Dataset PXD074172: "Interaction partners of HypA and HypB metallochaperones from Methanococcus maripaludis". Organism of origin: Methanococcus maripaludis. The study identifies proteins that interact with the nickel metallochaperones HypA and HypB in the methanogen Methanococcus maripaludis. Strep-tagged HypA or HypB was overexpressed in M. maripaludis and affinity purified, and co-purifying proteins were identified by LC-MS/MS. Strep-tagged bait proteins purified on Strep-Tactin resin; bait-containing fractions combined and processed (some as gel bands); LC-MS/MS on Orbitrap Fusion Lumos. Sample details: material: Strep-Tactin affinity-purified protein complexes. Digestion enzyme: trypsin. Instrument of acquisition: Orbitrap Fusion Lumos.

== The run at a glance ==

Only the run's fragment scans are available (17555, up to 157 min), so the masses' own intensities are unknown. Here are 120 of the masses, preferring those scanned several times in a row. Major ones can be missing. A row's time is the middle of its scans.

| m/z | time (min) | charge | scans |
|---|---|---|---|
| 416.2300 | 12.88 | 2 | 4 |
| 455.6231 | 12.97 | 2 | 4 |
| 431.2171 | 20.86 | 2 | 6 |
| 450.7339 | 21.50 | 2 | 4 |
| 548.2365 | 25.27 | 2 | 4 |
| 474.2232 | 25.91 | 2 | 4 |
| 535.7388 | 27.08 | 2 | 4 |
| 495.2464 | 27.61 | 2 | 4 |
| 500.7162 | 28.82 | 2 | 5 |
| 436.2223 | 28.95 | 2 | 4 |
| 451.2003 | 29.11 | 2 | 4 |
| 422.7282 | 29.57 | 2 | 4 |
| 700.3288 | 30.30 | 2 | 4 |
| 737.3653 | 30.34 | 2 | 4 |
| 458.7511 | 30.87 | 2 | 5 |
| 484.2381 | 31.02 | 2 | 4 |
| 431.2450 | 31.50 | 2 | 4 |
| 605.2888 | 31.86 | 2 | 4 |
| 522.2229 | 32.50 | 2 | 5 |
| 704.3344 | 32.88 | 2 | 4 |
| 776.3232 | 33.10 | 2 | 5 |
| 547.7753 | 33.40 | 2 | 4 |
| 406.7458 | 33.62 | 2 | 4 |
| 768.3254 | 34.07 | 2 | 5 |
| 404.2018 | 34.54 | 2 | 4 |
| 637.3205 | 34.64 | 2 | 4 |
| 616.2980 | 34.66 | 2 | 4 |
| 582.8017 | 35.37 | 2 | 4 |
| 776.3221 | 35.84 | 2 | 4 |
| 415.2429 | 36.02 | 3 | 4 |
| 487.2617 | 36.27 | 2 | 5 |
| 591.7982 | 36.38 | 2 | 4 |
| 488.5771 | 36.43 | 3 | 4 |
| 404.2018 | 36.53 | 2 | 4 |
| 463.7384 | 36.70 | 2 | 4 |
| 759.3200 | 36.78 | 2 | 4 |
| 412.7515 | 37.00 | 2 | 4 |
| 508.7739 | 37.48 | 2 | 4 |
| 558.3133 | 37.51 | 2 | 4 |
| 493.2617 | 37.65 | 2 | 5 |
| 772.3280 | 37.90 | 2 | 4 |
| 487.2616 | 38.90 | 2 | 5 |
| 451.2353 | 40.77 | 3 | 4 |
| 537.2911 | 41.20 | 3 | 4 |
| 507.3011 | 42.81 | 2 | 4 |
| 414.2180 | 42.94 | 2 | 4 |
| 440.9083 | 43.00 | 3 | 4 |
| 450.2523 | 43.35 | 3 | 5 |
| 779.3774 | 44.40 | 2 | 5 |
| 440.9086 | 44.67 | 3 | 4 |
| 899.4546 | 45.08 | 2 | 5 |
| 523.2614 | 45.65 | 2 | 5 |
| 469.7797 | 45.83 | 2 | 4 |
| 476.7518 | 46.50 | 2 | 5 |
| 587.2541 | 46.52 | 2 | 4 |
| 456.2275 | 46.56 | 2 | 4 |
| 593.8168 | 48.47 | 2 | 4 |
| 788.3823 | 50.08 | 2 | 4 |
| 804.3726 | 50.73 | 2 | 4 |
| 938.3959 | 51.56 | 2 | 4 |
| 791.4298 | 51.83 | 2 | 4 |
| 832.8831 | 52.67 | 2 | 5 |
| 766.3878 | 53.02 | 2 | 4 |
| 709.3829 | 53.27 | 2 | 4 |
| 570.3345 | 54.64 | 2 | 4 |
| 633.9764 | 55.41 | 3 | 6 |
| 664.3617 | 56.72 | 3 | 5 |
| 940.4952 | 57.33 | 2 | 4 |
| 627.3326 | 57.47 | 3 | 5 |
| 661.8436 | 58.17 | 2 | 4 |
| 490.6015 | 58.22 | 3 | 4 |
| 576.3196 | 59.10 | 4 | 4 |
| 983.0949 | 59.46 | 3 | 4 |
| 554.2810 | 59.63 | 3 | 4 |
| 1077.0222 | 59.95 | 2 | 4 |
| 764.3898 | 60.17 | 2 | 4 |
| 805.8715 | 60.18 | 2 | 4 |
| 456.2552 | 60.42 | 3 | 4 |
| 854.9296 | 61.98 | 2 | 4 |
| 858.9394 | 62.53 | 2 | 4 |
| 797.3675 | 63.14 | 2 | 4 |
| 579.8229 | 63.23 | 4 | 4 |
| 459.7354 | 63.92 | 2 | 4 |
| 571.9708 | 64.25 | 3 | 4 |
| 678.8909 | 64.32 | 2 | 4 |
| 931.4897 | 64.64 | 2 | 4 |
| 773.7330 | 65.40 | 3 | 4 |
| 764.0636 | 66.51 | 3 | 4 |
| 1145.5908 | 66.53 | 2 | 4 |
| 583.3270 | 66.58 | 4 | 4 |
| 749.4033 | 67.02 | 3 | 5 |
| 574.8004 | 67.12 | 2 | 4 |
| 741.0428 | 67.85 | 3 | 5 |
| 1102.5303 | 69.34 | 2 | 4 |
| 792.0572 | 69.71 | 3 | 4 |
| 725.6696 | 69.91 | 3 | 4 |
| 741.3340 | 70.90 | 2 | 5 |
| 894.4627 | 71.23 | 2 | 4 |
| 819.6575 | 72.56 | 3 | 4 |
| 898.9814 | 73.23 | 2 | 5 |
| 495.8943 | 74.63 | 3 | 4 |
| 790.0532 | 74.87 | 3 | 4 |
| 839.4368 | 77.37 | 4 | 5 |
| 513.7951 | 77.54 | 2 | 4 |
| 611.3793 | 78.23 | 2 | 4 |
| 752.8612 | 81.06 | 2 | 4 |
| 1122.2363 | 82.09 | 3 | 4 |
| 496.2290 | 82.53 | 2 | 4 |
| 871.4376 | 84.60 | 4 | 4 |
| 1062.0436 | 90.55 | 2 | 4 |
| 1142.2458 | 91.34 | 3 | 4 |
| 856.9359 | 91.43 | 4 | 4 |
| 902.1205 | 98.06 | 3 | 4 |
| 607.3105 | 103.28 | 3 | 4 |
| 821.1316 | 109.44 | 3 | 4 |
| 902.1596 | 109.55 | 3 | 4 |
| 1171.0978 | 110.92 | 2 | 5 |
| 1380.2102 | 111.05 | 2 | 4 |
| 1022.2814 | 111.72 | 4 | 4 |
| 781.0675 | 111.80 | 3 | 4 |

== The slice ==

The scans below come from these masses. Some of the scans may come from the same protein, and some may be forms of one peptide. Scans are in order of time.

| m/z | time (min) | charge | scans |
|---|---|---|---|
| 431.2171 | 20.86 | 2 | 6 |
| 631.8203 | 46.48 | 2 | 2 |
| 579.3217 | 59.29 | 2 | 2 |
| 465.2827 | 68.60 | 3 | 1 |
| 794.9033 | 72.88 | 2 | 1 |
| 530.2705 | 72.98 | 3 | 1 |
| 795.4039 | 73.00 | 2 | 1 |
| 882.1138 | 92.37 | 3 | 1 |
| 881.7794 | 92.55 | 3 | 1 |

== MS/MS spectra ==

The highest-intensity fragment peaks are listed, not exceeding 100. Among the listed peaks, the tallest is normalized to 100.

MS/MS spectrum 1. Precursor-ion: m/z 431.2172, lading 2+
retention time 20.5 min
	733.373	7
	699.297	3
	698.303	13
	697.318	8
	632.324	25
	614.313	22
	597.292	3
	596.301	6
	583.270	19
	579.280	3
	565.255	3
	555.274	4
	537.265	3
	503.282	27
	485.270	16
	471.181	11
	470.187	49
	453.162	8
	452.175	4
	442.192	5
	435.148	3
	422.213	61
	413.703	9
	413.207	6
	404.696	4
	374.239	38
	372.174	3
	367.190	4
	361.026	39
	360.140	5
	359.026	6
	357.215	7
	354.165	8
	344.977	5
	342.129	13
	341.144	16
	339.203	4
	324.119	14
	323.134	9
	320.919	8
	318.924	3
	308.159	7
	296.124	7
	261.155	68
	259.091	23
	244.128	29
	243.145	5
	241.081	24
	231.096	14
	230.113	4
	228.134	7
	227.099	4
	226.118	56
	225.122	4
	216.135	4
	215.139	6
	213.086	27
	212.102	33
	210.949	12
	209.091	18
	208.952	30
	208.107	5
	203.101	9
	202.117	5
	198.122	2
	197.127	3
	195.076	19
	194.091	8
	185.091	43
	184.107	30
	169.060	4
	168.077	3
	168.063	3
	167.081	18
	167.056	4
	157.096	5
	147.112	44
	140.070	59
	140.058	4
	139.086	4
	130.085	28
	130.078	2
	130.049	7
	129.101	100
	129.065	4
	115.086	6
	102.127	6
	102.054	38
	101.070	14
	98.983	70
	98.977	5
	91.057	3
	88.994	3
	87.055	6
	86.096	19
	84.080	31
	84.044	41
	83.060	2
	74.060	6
Peptide call: QTEELNK (99%)
Fragment assignments:
imm. T: 74.060
imm. E-H2O: 84.044
imm. K-NH3: 84.080
imm. L/I: 86.096
imm. N: 87.055
a1: 101.070
imm. E: 102.054
y1-H2O: 129.101
y1-NH3: 130.085
y1: 147.112
a2: 202.117
b2-H2O: 212.102
b2-NH3: 213.086
b2: 230.113
y2-H2O: 243.145
y2-NH3: 244.128
y2: 261.155
b3-H2O: 341.144
b3-NH3: 342.129
internal EEL-H2O: 354.165
y3-NH3: 357.215
internal TEE: 360.140
y6^2: 367.190
internal EEL: 372.174
y3: 374.239
prec-H2O^2: 422.213
b4-H2O: 470.187
y4-H2O: 485.270
y4: 503.282
b5-H2O: 583.270
y5-H2O: 614.313
y5: 632.324
b6-H2O: 697.318
b6-NH3: 698.303
y6: 733.373

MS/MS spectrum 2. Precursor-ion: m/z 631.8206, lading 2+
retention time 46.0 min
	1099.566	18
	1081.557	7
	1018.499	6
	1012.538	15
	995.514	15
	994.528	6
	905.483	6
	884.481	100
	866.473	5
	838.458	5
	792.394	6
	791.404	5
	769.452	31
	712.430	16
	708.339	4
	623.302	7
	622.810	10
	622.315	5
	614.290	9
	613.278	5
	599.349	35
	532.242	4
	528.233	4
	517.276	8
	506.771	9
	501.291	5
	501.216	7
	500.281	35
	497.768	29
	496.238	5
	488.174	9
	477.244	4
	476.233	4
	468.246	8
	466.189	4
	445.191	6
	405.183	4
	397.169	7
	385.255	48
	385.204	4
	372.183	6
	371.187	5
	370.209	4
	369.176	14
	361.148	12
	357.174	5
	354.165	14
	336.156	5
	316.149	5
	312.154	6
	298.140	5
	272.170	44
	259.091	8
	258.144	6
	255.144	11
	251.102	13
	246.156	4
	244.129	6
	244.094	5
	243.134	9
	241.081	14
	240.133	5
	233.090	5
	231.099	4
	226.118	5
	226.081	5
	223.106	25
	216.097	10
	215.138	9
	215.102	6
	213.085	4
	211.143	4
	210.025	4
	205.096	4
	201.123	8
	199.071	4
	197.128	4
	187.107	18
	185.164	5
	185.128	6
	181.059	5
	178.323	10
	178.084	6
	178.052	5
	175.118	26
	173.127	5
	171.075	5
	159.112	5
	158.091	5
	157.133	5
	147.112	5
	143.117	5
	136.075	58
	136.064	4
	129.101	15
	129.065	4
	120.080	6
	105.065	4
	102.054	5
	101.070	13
Peptide call: YSQN[Deamidated]GLVDIPR (99%)
From: ATP-dependent DNA helicase Hel308 (hel308, Q6LYU7)
Fragment assignments:
imm. Q: 101.070
imm. Y: 136.075
y1-NH3: 158.091
y1: 175.118
internal VD-CO: 187.107
internal IP: 211.143
internal VD: 215.102
internal SQ: 216.097
a2: 223.106
b2-H2O: 233.090
internal QN[Deamidated]: 244.094
b2: 251.102
y2-NH3: 255.144
y2: 272.170
b3-H2O: 361.148
internal N[Deamidated]GLV: 385.204
y3: 385.255
y9-H2O^2: 497.768
y4: 500.281
y9^2: 506.771
y5: 599.349
prec-H2O^2: 622.810
prec-NH3^2: 623.302
y6: 712.430
y7: 769.452
y8-H2O: 866.473
y8: 884.481
y9-H2O: 994.528
y9-NH3: 995.514
y9: 1012.538
y10-H2O: 1081.557
y10: 1099.566

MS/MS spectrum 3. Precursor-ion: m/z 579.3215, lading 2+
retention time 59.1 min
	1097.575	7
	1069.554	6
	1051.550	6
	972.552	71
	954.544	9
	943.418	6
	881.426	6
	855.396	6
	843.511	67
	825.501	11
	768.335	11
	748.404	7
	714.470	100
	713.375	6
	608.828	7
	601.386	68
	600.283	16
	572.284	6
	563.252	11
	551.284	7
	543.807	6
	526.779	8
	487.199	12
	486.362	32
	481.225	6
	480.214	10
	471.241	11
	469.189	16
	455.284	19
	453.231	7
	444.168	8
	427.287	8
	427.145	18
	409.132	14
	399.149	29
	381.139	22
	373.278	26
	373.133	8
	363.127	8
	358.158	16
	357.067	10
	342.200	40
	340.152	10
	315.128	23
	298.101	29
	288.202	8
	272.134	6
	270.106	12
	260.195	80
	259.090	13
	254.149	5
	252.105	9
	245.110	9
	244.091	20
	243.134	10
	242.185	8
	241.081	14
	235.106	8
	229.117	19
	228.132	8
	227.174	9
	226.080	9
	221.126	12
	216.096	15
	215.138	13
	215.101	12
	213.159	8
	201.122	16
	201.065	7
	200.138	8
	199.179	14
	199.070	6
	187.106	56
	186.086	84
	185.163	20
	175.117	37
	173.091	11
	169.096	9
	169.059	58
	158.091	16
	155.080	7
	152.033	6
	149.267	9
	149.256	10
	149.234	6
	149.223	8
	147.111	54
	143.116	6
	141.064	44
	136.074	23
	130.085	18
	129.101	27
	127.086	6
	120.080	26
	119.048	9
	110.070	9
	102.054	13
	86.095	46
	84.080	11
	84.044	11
Peptide call: ANEELDLILK (99%)
From: ATP-dependent DNA helicase Hel308 (hel308, Q6LYU7)
Fragment assignments:
imm. E-H2O: 84.044
imm. K-NH3: 84.080
imm. L/I: 86.095
imm. E: 102.054
y1-H2O: 129.101
y1-NH3: 130.085
y1: 147.111
a2: 158.091
b2-NH3: 169.059
b2: 186.086
internal LI-CO: 199.179
internal LD-CO: 201.122
internal EL-CO: 215.138
internal NE-CO: 216.096
internal NE-H2O: 226.080
internal LI: 227.174
internal LD: 229.117
internal EE-H2O: 241.081
y2-H2O: 242.185
internal EL: 243.134
internal NE: 244.091
internal EE: 259.090
y2: 260.195
b3-NH3: 298.101
b3: 315.128
internal LDL: 342.200
internal ELD: 358.158
internal NEE: 373.133
y3: 373.278
b4-NH3: 427.145
b4: 444.168
internal LDLI: 455.284
internal ELDL: 471.241
y4: 486.362
internal EELD: 487.199
y5: 601.386
y6: 714.470
b7-NH3: 768.335
y7-H2O: 825.501
y7: 843.511
b8-NH3: 881.426
y8-H2O: 954.544
y8: 972.552

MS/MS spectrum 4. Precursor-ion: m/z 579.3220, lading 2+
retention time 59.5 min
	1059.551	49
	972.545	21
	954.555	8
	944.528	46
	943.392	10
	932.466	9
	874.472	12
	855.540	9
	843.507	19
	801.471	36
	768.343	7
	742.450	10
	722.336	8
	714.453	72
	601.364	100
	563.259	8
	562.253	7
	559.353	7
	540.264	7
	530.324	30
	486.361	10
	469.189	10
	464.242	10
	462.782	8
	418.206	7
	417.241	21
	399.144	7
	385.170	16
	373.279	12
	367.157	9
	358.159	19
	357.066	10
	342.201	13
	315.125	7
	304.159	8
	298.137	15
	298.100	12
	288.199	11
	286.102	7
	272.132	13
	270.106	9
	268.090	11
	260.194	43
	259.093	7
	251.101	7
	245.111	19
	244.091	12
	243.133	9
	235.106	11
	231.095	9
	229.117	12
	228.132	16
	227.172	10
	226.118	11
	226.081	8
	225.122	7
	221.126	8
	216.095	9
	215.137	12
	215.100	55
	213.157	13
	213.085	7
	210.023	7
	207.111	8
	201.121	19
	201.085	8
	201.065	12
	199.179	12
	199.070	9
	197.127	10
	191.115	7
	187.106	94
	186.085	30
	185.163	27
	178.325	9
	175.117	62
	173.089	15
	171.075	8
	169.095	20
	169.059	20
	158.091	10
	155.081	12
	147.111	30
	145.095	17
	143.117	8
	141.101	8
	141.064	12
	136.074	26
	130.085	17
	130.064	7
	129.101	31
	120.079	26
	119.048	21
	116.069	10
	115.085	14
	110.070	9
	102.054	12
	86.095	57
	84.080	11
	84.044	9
Same precursor as scan 3 and at about the same time. Shared peaks include that scan's b2, b3, y1, y2, y3, y4, y7 and y8.
Peptide call: ANEELDLILK (99%)
From: ATP-dependent DNA helicase Hel308 (hel308, Q6LYU7)
Fragment assignments:
imm. E-H2O: 84.044
imm. K-NH3: 84.080
imm. L/I: 86.095
imm. E: 102.054
y1-H2O: 129.101
y1-NH3: 130.085
y1: 147.111
a2: 158.091
b2-NH3: 169.059
b2: 186.085
y2: 260.194
b3-NH3: 298.100
b3: 315.125
y3: 373.279
y4: 486.361
b7-NH3: 768.343
y7: 843.507
y8-H2O: 954.555
y8: 972.545

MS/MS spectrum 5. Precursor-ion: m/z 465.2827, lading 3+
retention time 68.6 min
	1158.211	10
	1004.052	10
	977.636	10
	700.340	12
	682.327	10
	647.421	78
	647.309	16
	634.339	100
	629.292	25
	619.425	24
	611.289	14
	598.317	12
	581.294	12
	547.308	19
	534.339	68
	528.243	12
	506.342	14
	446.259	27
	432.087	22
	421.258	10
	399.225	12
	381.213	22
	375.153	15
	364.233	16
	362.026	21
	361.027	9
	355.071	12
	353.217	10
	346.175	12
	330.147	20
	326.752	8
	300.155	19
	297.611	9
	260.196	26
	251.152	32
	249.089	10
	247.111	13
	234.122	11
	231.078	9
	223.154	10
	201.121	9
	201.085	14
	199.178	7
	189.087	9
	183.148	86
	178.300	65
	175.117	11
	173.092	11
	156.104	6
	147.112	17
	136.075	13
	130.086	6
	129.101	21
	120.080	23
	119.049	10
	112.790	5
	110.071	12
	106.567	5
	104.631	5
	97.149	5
Peptide call: IHILGLISTGEIK (99%)
From: ATP-dependent DNA helicase Hel308 (hel308, Q6LYU7)
Fragment assignments:
imm. H: 110.071
y1-H2O: 129.101
y1-NH3: 130.086
y1: 147.112
a2: 223.154
b2: 251.152
y2: 260.196
internal GEI: 300.155
b3: 364.233
y4: 446.259
a5: 506.342
b5: 534.339
y5: 547.308
a6: 619.425
y6: 634.339
b6: 647.421

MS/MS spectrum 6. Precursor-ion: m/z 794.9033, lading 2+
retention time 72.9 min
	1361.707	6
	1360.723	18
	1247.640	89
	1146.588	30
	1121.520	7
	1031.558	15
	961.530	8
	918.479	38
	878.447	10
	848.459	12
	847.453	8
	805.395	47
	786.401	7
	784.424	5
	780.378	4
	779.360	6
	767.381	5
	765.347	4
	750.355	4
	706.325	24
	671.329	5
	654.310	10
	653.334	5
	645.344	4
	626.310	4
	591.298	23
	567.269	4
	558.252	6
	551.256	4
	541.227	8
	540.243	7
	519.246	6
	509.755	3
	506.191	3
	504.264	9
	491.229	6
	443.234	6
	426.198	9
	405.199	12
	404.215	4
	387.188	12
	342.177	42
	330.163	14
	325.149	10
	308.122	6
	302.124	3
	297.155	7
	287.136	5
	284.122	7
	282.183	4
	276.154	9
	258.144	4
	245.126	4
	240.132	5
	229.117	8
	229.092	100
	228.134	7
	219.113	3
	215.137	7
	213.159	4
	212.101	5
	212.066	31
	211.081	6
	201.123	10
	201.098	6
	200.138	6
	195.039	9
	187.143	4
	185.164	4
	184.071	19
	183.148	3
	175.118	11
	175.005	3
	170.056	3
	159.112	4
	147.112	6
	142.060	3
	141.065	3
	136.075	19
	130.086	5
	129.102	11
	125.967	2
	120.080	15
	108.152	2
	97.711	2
Peptide call: NNITDLIVDSVEEK (75%); or NNLTDLIVDSVEEK (20%)
From: ATP-dependent DNA helicase Hel308 (hel308, Q6LYU7)
Fragment assignments, assuming the first:
y1-H2O: 129.102
y1-NH3: 130.086
y1: 147.112
internal IV-CO: 185.164
internal IT-CO: 187.143
internal NI-CO: 200.138
a2: 201.098
internal DL-CO: 201.123
b2-H2O: 211.081
b2-NH3: 212.066
internal IV: 213.159
internal IT: 215.137
internal NI: 228.134
b2: 229.092
internal DL: 229.117
y2-H2O: 258.144
y2: 276.154
b3-NH3: 325.149
internal ITD: 330.163
b3: 342.177
y3-H2O: 387.188
y3: 405.199
b4-NH3: 426.198
y4: 504.264
b5-H2O: 540.243
b5-NH3: 541.227
b5: 558.252
y5: 591.298
b6-H2O: 653.334
b6-NH3: 654.310
b6: 671.329
y6: 706.325
b7-NH3: 767.381
b7: 784.424
prec-NH3^2: 786.401
y7: 805.395
y8: 918.479
y9: 1031.558
y10: 1146.588
y11: 1247.640
y12: 1360.723

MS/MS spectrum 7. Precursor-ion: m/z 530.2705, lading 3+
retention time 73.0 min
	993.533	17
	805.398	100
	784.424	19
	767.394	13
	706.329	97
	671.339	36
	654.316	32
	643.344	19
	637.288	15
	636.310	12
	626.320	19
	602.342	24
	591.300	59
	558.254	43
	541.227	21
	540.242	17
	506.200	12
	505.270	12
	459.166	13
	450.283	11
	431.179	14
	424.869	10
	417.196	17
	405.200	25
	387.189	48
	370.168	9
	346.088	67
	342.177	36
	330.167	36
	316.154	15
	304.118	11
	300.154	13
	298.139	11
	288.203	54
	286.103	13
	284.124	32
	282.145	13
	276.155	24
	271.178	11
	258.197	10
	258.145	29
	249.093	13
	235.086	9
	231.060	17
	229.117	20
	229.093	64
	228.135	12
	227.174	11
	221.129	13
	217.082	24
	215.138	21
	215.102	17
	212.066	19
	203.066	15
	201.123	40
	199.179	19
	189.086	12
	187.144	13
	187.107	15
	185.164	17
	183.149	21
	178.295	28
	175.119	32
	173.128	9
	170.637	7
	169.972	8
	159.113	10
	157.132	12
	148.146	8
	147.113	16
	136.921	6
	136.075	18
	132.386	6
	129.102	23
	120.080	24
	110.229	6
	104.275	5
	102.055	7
Peptide call: NNITDLIVDSVEEK (75%); or NNLTDLIVDSVEEK (20%)
From: ATP-dependent DNA helicase Hel308 (hel308, Q6LYU7)
Fragment assignments, assuming the first:
imm. E: 102.055
y1-H2O: 129.102
y1: 147.113
internal SV-CO: 159.113
internal SV: 187.107
internal IT-CO: 187.144
internal TD-CO: 189.086
internal LI-CO: 199.179
internal DL-CO: 201.123
internal DS: 203.066
b2-NH3: 212.066
internal VD: 215.102
internal IT: 215.138
internal TD: 217.082
internal LI: 227.174
internal NI: 228.135
b2: 229.093
internal DL: 229.117
y2-H2O: 258.145
y2: 276.155
internal SVE-H2O: 298.139
internal SVE: 316.154
internal ITD: 330.167
b3: 342.177
y3-H2O: 387.189
y3: 405.200
internal DSVE: 431.179
b5-H2O: 540.242
b5-NH3: 541.227
b5: 558.254
y5: 591.300
a6: 643.344
b6-NH3: 654.316
b6: 671.339
y6: 706.329
b7-NH3: 767.394
b7: 784.424
y7: 805.398

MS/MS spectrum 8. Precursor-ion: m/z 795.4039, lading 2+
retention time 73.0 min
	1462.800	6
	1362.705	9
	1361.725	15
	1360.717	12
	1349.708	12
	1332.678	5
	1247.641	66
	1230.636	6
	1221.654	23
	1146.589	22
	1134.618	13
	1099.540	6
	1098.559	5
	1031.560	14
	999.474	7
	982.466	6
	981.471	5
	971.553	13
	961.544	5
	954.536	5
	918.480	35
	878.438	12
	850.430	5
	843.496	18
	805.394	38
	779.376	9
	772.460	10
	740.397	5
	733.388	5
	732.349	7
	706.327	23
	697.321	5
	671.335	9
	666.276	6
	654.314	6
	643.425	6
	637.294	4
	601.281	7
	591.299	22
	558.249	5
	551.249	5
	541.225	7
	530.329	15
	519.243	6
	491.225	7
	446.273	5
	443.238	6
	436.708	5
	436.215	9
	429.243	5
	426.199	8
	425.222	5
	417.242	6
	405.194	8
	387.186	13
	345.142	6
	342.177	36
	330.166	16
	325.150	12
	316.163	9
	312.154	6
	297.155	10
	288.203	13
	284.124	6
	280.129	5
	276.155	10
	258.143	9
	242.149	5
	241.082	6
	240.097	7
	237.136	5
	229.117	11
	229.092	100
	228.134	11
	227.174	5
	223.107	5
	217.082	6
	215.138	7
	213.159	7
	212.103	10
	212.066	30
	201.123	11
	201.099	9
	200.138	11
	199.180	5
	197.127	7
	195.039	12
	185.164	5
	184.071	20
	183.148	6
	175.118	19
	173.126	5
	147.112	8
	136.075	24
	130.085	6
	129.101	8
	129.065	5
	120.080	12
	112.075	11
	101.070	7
Peptide call: NNITDLIVDSVEEK with an M+1 precursor (80%); or NNLTDLIVDSVEEK with an M+1 precursor (20%)
From: ATP-dependent DNA helicase Hel308 (hel308, Q6LYU7)
Fragment assignments, assuming the first:
y1-H2O: 129.101
y1-NH3: 130.085
y1: 147.112
internal IV-CO: 185.164
internal IT-H2O: 197.127
internal LI-CO: 199.180
internal NI-CO: 200.138
a2: 201.099
internal DL-CO: 201.123
b2-NH3: 212.066
internal IV: 213.159
internal IT: 215.138
internal TD: 217.082
internal LI: 227.174
internal NI: 228.134
b2: 229.092
internal DL: 229.117
y2-H2O: 258.143
y2: 276.155
internal ITD-H2O: 312.154
b3-NH3: 325.150
internal ITD: 330.166
b3: 342.177
y3-H2O: 387.186
y3: 405.194
b4-NH3: 426.199
b5-NH3: 541.225
b5: 558.249
y5: 591.299
b6-NH3: 654.314
b6: 671.335
y6: 706.327
y7: 805.394
y8: 918.480
y9: 1031.560
y10: 1146.589
y11: 1247.641
y12: 1360.717
y12 M+1: 1361.725

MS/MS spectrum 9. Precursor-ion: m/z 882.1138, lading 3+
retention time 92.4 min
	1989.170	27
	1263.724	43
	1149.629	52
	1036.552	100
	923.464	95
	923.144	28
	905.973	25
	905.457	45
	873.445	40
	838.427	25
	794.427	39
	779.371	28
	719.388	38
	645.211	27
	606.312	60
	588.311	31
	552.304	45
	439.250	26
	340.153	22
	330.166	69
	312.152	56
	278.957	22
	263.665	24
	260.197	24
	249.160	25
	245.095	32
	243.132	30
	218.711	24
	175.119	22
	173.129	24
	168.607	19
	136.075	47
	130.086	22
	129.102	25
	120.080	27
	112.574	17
Peptide call: ISELYIDPM[Oxidation]SSEIIIEELYELK with an M+1 precursor (85%); or none of these (15%)
From: ATP-dependent DNA helicase Hel308 (hel308, Q6LYU7)
Fragment assignments:
y1-H2O: 129.102
y1-NH3: 130.086
imm. Y: 136.075
a2: 173.129
internal EL: 243.132
internal PM[Oxidation]: 245.095
y2: 260.197
b3-H2O: 312.152
b3: 330.166
y4: 552.304
b5-H2O: 588.311
b5: 606.312
b6: 719.388
y6: 794.427
y15^2: 905.457
y7: 923.464
y8: 1036.552
y9: 1149.629

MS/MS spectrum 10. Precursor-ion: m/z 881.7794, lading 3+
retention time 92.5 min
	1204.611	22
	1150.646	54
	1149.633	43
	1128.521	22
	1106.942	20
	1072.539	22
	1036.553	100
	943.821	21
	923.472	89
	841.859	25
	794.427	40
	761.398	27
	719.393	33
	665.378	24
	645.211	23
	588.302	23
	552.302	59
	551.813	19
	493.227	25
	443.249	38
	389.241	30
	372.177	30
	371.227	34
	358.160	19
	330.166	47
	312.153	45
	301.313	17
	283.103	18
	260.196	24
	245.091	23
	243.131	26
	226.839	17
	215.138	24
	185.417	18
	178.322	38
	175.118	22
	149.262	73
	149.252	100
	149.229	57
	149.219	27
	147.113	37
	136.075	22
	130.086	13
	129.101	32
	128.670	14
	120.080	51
Peptide call: ISELYIDPM[Oxidation]SSEIIIEELYELK (99%)
From: ATP-dependent DNA helicase Hel308 (hel308, Q6LYU7)
Fragment assignments:
y1-H2O: 129.101
y1-NH3: 130.086
imm. Y: 136.075
y1: 147.113
internal EL-CO: 215.138
internal EL: 243.131
y2: 260.196
b3-H2O: 312.153
b3: 330.166
y3-H2O: 371.227
internal IEE: 372.177
y3: 389.241
b4: 443.249
internal SELY: 493.227
y4: 552.302
b5-H2O: 588.302
y5: 665.378
b6: 719.393
y6: 794.427
y7: 923.472
y8: 1036.553
y9: 1149.633

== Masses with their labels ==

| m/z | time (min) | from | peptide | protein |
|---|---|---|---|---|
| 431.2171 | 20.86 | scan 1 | QTEELNK | - |
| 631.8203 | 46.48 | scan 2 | YSQN[Deamidated]GLVDIPR | hel308 |
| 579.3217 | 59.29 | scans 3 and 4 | ANEELDLILK | hel308 |
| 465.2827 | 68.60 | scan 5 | IHILGLISTGEIK | hel308 |
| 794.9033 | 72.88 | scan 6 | NNITDLIVDSVEEK (I or L uncertain) | hel308 |
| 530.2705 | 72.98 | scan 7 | NNITDLIVDSVEEK (I or L uncertain) | hel308 |
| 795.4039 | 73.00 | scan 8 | NNITDLIVDSVEEK with an M+1 precursor (I or L uncertain) | hel308 |
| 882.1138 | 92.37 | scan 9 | ISELYIDPM[Oxidation]SSEIIIEELYELK with an M+1 precursor | hel308 |
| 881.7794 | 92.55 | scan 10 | ISELYIDPM[Oxidation]SSEIIIEELYELK | hel308 |

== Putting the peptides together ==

- Scans 2, 3, 4, 5, 6, 7, 8, 9 and 10: 5 peptides of ATP-dependent DNA helicase Hel308 (hel308, Q6LYU7). These scans cover residues 227-240, 355-365, 422-434, 527-548 and 581-590 of its 747 residues.